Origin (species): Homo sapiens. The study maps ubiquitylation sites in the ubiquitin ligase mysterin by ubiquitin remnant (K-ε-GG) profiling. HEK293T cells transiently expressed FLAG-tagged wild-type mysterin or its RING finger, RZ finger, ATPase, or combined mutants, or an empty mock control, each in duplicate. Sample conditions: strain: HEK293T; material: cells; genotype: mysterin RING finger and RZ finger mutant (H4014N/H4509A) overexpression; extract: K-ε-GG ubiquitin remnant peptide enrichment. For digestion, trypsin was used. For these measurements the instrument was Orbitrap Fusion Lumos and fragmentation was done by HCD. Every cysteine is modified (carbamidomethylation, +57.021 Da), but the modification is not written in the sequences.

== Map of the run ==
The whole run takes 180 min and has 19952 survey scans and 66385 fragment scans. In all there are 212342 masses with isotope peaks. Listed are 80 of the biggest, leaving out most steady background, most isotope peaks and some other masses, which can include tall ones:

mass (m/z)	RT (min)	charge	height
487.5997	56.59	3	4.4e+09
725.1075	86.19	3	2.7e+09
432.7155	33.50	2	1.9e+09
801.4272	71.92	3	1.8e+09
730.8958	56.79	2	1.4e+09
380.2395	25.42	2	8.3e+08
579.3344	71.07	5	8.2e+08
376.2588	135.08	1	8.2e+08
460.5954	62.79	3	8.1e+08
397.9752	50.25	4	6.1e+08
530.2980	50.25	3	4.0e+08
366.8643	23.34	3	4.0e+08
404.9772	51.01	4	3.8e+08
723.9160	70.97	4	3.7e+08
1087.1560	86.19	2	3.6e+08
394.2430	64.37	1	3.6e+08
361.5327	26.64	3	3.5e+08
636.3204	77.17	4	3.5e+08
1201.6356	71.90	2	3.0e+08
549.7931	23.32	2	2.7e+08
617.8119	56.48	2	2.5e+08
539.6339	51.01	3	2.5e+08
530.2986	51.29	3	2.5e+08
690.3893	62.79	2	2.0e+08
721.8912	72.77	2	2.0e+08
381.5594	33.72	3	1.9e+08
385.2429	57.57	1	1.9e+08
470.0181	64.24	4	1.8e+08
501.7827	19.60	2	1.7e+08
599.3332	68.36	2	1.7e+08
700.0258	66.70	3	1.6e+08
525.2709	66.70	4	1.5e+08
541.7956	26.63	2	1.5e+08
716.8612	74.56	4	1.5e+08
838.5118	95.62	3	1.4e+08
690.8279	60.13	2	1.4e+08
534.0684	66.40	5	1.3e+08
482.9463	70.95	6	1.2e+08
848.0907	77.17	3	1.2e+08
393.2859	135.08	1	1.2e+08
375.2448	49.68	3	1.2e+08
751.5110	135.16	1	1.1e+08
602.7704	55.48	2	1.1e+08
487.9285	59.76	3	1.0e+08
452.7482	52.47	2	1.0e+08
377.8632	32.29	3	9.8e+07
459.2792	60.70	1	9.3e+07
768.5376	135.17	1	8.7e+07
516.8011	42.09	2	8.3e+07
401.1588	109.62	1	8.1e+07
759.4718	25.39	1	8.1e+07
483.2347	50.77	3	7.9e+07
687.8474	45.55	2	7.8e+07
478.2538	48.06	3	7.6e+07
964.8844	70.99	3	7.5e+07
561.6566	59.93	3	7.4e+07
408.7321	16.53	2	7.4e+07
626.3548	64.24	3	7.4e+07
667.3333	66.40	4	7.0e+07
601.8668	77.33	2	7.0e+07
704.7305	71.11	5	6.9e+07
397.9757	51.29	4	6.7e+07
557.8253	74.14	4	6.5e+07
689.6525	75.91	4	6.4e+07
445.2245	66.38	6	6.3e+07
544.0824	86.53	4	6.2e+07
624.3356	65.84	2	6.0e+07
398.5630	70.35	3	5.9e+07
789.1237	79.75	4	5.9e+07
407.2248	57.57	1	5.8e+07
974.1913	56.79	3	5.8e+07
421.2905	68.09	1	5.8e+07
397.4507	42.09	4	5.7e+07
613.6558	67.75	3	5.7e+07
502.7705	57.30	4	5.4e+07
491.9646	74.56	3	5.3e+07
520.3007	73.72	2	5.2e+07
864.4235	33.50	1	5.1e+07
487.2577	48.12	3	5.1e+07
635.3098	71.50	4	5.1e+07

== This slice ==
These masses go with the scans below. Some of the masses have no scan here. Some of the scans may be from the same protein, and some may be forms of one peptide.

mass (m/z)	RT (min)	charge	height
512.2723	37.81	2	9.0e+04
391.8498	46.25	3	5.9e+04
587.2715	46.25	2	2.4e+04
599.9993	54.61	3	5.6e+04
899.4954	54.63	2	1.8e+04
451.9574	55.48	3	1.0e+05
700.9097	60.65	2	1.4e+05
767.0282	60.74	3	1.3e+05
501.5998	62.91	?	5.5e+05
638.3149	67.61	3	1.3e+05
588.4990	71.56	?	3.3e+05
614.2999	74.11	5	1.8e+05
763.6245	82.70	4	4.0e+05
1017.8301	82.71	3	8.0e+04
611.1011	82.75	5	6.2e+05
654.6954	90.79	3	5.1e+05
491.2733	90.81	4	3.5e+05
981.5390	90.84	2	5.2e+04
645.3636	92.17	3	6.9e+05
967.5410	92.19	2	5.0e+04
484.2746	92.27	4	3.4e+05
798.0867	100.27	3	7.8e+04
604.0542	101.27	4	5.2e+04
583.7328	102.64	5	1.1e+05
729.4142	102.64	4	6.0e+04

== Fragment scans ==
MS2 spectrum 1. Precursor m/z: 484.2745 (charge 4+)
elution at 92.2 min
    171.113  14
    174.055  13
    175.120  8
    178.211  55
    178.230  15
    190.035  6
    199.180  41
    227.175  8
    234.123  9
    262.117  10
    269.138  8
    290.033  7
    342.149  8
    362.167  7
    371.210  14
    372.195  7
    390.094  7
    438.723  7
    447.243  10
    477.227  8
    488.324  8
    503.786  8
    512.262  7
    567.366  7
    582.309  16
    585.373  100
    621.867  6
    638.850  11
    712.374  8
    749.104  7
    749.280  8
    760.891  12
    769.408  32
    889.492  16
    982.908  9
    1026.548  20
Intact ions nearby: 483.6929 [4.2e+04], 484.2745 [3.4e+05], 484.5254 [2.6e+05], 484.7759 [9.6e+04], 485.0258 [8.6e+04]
Candidate: GLLINFIHHNW[Trp->Kynurenin]PSLLR (90%)
Protein: DNA topoisomerase 2-alpha (TOP2A, P11388)
Assigned peaks: b2 = 171.113, y1 = 175.120, internal LL-CO = 199.180, internal LL = 227.175, internal NF-CO = 234.123, internal NF = 262.117, y4 = 488.324, internal NFIH = 512.262, y5-H2O = 567.366, y9++ = 582.309, y5 = 585.373, y10++ = 638.850, y12-NH3++ = 760.891, y12++ = 769.408, y7 = 889.492, y8 = 1026.548

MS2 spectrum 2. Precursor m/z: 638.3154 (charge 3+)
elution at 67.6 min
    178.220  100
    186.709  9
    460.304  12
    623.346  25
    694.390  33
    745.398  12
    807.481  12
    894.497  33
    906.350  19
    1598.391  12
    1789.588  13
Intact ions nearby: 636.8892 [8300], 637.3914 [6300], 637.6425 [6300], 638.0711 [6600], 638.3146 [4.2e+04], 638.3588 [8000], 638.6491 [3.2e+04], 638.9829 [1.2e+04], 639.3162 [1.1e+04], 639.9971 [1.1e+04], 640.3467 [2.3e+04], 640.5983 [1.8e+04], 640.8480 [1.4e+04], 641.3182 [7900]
Candidate: YSGPEDDAAISLAFSK[GG]K (85%)
Protein: DNA topoisomerase 2-alpha (TOP2A, P11388)
Assigned peaks: y4 = 623.346, y5 = 694.390, y6 = 807.481, y7 = 894.497, b9 = 906.350

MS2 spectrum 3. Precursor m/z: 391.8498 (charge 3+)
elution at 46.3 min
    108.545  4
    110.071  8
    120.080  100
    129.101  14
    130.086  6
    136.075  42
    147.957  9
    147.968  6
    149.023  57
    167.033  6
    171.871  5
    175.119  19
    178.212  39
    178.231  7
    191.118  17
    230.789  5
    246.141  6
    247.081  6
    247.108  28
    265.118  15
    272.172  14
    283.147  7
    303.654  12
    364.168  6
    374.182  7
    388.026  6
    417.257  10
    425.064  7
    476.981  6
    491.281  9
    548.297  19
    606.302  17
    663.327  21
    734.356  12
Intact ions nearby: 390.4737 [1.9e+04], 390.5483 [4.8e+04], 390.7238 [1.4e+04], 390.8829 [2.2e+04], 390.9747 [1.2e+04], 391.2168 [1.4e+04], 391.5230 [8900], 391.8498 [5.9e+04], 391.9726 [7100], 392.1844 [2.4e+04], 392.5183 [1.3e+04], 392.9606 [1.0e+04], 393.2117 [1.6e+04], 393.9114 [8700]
Candidate: EYFADMK[GG]R (99%)
Protein: DNA topoisomerase 2-alpha (TOP2A, P11388)
Assigned peaks: imm. F = 120.080, imm. Y = 136.075, y1 = 175.119, a2 = 265.118, y2 = 417.257, y3 = 548.297, y4 = 663.327, y5 = 734.356

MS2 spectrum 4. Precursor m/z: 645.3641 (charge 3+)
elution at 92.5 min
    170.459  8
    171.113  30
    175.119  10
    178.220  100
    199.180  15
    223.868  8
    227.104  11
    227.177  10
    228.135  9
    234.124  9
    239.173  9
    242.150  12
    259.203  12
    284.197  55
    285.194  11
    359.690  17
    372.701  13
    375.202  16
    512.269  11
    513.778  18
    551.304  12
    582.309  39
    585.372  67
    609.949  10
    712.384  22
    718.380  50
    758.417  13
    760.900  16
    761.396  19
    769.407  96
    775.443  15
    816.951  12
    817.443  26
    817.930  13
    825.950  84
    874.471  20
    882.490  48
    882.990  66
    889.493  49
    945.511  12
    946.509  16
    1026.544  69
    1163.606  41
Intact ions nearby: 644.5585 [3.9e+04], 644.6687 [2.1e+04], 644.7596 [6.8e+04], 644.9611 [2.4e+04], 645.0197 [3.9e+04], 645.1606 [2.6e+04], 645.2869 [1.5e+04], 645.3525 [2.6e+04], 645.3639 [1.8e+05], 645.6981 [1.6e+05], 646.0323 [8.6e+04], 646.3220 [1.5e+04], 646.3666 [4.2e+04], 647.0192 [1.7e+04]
The same neutral mass as scan 1, in a different charge state and at about the same time. Recurring here: that scan's b2, y1, y5, y7, y8, y9++ and y12++.
Candidate: GLLINFIHHNW[Trp->Kynurenin]PSLLR (90%)
Protein: DNA topoisomerase 2-alpha (TOP2A, P11388)
Assigned peaks: b2 = 171.113, y1 = 175.119, internal LL-CO = 199.180, internal LL = 227.177, internal IN = 228.135, b3 = 284.197, internal INF = 375.202, y8++ = 513.778, y9++ = 582.309, y5 = 585.372, y11++ = 712.384, y6-NH3 = 758.417, y12-NH3++ = 760.900, y12-NH3++ 13C = 761.396, y12++ = 769.407, y6 = 775.443, y13-H2O++ = 816.951, y13-NH3++ = 817.443, y13++ = 825.950, y14++ = 882.490, y14++ 13C = 882.990, y7 = 889.493, y8 = 1026.544, y9 = 1163.606

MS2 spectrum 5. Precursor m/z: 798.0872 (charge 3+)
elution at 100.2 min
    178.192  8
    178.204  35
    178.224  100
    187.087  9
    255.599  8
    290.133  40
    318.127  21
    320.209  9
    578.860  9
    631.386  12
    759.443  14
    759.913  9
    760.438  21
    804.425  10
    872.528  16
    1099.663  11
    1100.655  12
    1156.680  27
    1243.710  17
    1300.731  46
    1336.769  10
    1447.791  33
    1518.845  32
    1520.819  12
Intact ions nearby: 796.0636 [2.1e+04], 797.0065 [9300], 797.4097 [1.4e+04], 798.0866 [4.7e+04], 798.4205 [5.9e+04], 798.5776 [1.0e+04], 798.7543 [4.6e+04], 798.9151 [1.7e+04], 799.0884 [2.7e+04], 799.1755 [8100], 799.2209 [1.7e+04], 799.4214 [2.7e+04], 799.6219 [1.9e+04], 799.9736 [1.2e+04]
Candidate: MWSIENIAFGSGGGLLQK[GG]LTR (99%)
Protein: Nicotinamide phosphoribosyltransferase (NAMPT, P43490)
Assigned peaks: a2 = 290.133, b2 = 318.127, y4 = 631.386, y5 = 759.443, y14++ = 759.913, y6 = 872.528, y9 = 1099.663, y10 = 1156.680, y11 = 1243.710, y12 = 1300.731, y13 = 1447.791, y14 = 1518.845

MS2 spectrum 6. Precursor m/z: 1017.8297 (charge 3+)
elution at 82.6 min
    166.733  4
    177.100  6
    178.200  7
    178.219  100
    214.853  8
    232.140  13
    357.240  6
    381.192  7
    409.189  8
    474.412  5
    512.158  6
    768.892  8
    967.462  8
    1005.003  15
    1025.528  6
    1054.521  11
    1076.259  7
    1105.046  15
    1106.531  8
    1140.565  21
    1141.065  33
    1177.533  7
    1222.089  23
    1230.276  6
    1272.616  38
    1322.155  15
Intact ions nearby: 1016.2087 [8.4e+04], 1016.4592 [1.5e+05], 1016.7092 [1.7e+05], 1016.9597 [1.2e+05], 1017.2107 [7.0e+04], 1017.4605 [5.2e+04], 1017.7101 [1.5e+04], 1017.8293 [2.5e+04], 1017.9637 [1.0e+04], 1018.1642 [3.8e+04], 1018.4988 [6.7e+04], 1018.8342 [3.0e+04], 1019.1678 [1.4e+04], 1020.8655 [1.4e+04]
Candidate: GFGFVTYATVEEVDAAMNARPHK[GG]VDGR (90%)
Protein: Heterogeneous nuclear ribonucleoprotein A1 (HNRNPA1, P09651) (or a close relative)
Assigned peaks: a2 = 177.100, y2 = 232.140, a4 = 381.192, b4 = 409.189, y13++ = 768.892, y18++ = 1054.521, y19++ = 1105.046, y20++ = 1140.565, y20++ 13C = 1141.065, y21++ = 1222.089, y22++ = 1272.616, y23++ = 1322.155

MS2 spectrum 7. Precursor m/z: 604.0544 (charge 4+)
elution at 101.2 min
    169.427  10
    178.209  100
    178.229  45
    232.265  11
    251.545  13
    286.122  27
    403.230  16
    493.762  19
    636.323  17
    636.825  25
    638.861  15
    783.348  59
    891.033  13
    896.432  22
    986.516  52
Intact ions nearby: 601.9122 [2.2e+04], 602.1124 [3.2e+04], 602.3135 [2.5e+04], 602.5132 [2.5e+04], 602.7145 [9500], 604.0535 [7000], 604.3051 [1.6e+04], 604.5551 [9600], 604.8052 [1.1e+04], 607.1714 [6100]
Candidate: DHWVHVLVPMGFVIGCYLDR (90%)
Protein: NADH dehydrogenase [ubiquinone] 1 beta subcomplex subunit 1 (NDUFB1, O75438)
Assigned peaks: internal PMG = 286.122, y3 = 403.230, b8++ = 493.762, b11++ = 636.323, b11++ 13C = 636.825, y6 = 783.348, y7 = 896.432, b8 = 986.516

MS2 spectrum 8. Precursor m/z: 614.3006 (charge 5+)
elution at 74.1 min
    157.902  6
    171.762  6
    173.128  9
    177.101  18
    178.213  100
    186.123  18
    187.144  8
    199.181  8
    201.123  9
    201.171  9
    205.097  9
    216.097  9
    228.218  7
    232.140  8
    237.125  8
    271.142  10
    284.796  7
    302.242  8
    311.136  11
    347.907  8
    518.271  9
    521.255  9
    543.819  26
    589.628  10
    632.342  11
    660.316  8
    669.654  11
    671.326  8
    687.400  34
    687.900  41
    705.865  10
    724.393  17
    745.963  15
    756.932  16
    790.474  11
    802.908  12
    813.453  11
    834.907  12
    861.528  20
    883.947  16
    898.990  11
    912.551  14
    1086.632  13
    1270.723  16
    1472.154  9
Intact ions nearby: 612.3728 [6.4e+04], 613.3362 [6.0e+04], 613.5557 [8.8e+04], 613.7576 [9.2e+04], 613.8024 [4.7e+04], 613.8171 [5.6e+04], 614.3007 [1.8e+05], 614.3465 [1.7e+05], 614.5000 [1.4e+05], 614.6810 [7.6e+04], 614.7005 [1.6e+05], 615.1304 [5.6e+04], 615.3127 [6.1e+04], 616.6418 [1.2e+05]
Candidate: GFGFVTYATVEEVDAAM[Oxidation]NARPHK[GG]VDGR (60%)
Protein: Heterogeneous nuclear ribonucleoprotein A1 (HNRNPA1, P09651) (or a close relative), if the peptide is right
Assigned peaks: a2 = 177.101, b2 = 205.097, y2 = 232.140, y13+++ = 518.271, y15+++ = 589.628, y10++ = 632.342, y11++ = 705.865, y15++ = 883.947

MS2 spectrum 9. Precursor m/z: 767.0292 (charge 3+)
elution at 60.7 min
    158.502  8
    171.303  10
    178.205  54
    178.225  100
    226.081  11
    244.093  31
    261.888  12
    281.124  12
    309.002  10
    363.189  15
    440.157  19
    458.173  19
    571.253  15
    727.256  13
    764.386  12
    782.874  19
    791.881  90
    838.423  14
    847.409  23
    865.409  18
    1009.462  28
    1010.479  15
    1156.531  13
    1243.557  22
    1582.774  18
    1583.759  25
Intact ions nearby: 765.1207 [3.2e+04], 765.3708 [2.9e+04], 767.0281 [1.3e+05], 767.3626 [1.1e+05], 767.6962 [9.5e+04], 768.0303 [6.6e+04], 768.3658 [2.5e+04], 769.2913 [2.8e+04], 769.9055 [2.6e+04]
Candidate: ENMTLQPK[GG]SFGSTCQLSEK (90%)
Protein: DNA topoisomerase 2-alpha (TOP2A, P11388)
Assigned peaks: b2-H2O = 226.081, b2 = 244.093, y3 = 363.189, b4-H2O = 458.173, b5-H2O = 571.253, y13-H2O++ = 782.874, y13++ = 791.881, y7 = 865.409, y9 = 1009.462, y10 = 1156.531, y11 = 1243.557

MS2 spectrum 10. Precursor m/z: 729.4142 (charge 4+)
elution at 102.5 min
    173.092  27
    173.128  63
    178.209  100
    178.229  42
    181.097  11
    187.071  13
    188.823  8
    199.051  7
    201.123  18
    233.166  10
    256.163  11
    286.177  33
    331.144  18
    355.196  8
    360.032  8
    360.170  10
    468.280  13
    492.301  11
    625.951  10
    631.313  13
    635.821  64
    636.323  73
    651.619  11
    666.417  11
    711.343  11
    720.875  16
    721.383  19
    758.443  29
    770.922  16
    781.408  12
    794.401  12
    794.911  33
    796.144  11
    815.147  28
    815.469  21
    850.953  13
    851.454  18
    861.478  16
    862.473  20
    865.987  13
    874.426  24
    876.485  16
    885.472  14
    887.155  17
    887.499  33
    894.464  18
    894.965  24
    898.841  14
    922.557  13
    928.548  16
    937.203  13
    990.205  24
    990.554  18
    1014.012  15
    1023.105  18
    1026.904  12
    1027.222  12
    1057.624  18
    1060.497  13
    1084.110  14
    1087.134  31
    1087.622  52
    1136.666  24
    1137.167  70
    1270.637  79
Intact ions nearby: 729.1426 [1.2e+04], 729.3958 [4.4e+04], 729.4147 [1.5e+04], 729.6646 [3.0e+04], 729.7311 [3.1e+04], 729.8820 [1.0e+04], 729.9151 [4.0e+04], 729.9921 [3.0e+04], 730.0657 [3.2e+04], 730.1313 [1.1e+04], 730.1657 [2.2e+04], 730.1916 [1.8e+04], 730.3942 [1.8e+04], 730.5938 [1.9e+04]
Candidate: AAIGCGIVESILNWVKFKAQVQLNKK (60%)
Protein: DNA topoisomerase 2-alpha (TOP2A, P11388), if the peptide is right
Assigned peaks: b3 = 256.163, y11++ = 666.417, y23+++ = 887.155, y15++ = 922.557, y8 = 928.548, y18++ = 1087.134, y19++ = 1136.666
Likely co-fragmented peptide: TALLSLFGIPLWYHSQSPR, 3+, precursor 729.40. Ions: b2 = 173.092, b3 = 286.177, y7 = 874.426, y8 = 1060.497, y10 = 1270.637

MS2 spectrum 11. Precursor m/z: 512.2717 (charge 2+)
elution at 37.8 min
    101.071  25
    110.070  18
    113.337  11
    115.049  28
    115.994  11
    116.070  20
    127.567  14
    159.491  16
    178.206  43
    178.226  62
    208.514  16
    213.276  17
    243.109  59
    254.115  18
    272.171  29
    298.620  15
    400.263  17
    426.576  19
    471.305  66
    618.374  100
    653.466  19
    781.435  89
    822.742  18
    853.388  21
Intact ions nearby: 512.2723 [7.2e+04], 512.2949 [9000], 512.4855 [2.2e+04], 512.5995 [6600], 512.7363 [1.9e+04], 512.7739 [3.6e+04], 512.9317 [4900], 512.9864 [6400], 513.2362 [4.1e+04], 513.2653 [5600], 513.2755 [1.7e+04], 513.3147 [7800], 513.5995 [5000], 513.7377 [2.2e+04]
Candidate: GGQYFAKPR (99%)
Protein: Heterogeneous nuclear ribonucleoprotein A1 (HNRNPA1, P09651) (or a close relative)
Assigned peaks: imm. Q = 101.071, b2 = 115.049, b3 = 243.109, y2 = 272.171, y3 = 400.263, y4 = 471.305, y5 = 618.374, y6 = 781.435

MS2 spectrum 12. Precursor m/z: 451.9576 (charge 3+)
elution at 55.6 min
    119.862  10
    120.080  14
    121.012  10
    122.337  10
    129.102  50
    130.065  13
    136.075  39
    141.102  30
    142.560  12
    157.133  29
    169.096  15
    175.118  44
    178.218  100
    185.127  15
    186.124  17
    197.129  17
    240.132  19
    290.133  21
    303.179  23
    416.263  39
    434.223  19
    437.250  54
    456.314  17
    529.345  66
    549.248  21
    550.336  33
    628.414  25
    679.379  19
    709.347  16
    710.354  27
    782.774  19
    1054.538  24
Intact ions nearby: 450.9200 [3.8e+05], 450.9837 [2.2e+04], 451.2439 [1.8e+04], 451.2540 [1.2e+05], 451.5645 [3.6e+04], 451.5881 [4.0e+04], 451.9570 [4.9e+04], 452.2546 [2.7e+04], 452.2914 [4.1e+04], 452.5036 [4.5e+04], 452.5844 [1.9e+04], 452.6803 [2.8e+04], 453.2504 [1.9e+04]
Candidate: KELIK[GG]VLIQR (99%)
Protein: DNA topoisomerase 2-alpha (TOP2A, P11388)
Assigned peaks: y1 = 175.118, b2-H2O = 240.132, y2 = 303.179, y3 = 416.263, y4 = 529.345, y5 = 628.414

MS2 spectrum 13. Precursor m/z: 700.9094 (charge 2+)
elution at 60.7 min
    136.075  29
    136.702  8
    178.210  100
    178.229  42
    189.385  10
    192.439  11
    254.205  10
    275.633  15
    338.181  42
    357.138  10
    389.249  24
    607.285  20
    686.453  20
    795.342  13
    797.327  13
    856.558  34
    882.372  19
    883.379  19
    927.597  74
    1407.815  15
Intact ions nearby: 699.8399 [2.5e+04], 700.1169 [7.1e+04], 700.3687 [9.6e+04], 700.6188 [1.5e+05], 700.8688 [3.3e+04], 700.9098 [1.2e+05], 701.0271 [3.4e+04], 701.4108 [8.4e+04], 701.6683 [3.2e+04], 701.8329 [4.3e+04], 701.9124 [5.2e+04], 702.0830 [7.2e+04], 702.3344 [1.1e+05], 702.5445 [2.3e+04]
Candidate: GTDTVAGLALIK[GG]K (80%); else GTDTVAGLALIKK[GG] (10%)
The site of the modification is ambiguous.
Protein: Nicotinamide phosphoribosyltransferase (NAMPT, P43490)
Assigned peaks (first sequence): b4-H2O = 357.138, y2 = 389.249, y5 = 686.453, y7 = 856.558, y8 = 927.597

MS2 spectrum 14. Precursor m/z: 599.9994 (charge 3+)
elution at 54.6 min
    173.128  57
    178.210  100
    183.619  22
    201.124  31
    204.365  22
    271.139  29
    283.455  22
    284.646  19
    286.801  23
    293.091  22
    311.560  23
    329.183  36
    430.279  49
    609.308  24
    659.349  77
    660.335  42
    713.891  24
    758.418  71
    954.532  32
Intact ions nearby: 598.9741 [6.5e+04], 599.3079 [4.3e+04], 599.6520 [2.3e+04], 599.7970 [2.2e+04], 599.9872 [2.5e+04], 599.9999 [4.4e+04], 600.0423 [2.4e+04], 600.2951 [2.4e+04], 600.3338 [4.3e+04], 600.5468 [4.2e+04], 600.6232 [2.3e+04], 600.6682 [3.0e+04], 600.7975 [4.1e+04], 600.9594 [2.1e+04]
Candidate: SLQVK[GG]SSPVVNDGVVR (90%)
Protein: G-rich sequence factor 1 (GRSF1, Q12849)
Assigned peaks: a2 = 173.128, b2 = 201.124, b3 = 329.183, y4 = 430.279, y6 = 659.349, y7 = 758.418, y9 = 954.532

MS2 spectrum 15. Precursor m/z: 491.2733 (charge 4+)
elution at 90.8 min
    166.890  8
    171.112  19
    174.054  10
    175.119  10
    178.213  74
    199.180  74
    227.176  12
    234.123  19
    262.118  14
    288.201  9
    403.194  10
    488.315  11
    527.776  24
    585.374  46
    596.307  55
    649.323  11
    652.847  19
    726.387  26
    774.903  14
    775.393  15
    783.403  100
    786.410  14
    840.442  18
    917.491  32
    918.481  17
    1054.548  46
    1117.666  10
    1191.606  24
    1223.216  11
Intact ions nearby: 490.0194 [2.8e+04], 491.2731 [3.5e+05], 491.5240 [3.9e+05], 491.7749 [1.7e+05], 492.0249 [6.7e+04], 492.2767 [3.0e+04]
Compared with scan 4, this peptide measures about 27.99 Da heavier. Recurring here: scan 4's b2, y1 and y5. Moved by the same mass, divided by the ion's charge: scan 4's y7 to 917.491, y8 to 1054.548, y8++ to 527.776, y9 to 1191.606, y9++ to 596.307.
Candidate: GLLINFIHHNW[Dioxidation]PSLLR (90%)
Protein: DNA topoisomerase 2-alpha (TOP2A, P11388)
Assigned peaks: b2 = 171.112, y1 = 175.119, internal LL-CO = 199.180, internal LL = 227.176, internal NF-CO = 234.123, internal NF = 262.118, y2 = 288.201, y4 = 488.315, y8++ = 527.776, y5 = 585.374, y9++ = 596.307, y10++ = 652.847, y11++ = 726.387, y12-NH3++ = 774.903, y12++ = 783.403, y6-NH3 = 786.410, y7 = 917.491, y8 = 1054.548, y9 = 1191.606

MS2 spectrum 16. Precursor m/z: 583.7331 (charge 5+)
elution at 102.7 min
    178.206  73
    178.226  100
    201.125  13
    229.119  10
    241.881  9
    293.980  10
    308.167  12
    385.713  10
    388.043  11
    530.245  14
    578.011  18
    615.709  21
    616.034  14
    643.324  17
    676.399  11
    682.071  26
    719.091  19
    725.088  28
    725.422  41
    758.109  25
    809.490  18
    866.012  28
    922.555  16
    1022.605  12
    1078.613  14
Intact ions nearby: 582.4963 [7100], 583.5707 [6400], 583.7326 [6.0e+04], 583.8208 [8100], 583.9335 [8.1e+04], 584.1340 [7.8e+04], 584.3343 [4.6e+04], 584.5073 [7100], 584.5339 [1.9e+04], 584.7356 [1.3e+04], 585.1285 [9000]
Candidate: AAIGCGIVESILNWVKFKAQVQLNKK (60%)
Protein: DNA topoisomerase 2-alpha (TOP2A, P11388), if the peptide is right
Assigned peaks: b6 = 530.245, b7 = 643.324, y17+++ = 682.071, y18+++ = 725.088, y18+++ 13C = 725.422, y19+++ = 758.109, y14++ = 866.012, y15++ = 922.555, y17++ = 1022.605, y18-NH3++ = 1078.613

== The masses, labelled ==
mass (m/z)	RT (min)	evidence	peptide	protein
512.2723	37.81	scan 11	GGQYFAKPR	HNRNPA1 (or a close relative)
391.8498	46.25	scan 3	EYFADMK[GG]R	TOP2A
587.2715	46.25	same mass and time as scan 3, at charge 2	EYFADMK[GG]R	TOP2A
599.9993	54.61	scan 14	SLQVK[GG]SSPVVNDGVVR	GRSF1
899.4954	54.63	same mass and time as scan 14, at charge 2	SLQVK[GG]SSPVVNDGVVR	GRSF1
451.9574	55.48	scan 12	KELIK[GG]VLIQR	TOP2A
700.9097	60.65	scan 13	GTDTVAGLALIK[GG]K (site uncertain)	NAMPT
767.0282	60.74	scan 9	ENMTLQPK[GG]SFGSTCQLSEK	TOP2A
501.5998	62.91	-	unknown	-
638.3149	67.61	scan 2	YSGPEDDAAISLAFSK[GG]K	TOP2A
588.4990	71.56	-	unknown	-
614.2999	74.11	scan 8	GFGFVTYATVEEVDAAM[Oxidation]NARPHK[GG]VDGR (uncertain)	HNRNPA1 (or a close relative), if the peptide is right
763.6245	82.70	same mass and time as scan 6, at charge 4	GFGFVTYATVEEVDAAMNARPHK[GG]VDGR	HNRNPA1 (or a close relative)
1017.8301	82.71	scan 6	GFGFVTYATVEEVDAAMNARPHK[GG]VDGR	HNRNPA1 (or a close relative)
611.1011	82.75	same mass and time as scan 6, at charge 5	GFGFVTYATVEEVDAAMNARPHK[GG]VDGR	HNRNPA1 (or a close relative)
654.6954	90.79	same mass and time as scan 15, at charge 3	GLLINFIHHNW[Dioxidation]PSLLR	TOP2A
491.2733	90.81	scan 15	GLLINFIHHNW[Dioxidation]PSLLR	TOP2A
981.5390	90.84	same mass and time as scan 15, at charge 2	GLLINFIHHNW[Dioxidation]PSLLR	TOP2A
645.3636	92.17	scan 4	GLLINFIHHNW[Trp->Kynurenin]PSLLR	TOP2A
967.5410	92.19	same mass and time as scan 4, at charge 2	GLLINFIHHNW[Trp->Kynurenin]PSLLR	TOP2A
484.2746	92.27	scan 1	GLLINFIHHNW[Trp->Kynurenin]PSLLR	TOP2A
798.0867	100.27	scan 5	MWSIENIAFGSGGGLLQK[GG]LTR	NAMPT
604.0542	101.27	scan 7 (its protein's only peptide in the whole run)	DHWVHVLVPMGFVIGCYLDR	NDUFB1 (rests on one peptide)
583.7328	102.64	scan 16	AAIGCGIVESILNWVKFKAQVQLNKK (uncertain)	TOP2A, if the peptide is right
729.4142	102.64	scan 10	AAIGCGIVESILNWVKFKAQVQLNKK (uncertain)	TOP2A, if the peptide is right

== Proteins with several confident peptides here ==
- Scans 1, 2, 3, 4, 9, 12 and 15: 5 peptides of DNA topoisomerase 2-alpha (TOP2A, P11388). These scans cover residues 379-397, 551-566, 626-633, 640-656 and 1071-1080 of its 1531 residues. Scans 10 and 16 may belong here too.
- Scans 5 and 13: 2 peptides of Nicotinamide phosphoribosyltransferase (NAMPT, P43490). These scans cover residues 217-229 and 372-392 of its 491 residues.
- Scans 6 and 11: 2 peptides of Heterogeneous nuclear ribonucleoprotein A1 (HNRNPA1, P09651). These scans cover residues 56-82 and 344-352 of its 372 residues. Each could also come from a close relative. Scan 8 may belong here too.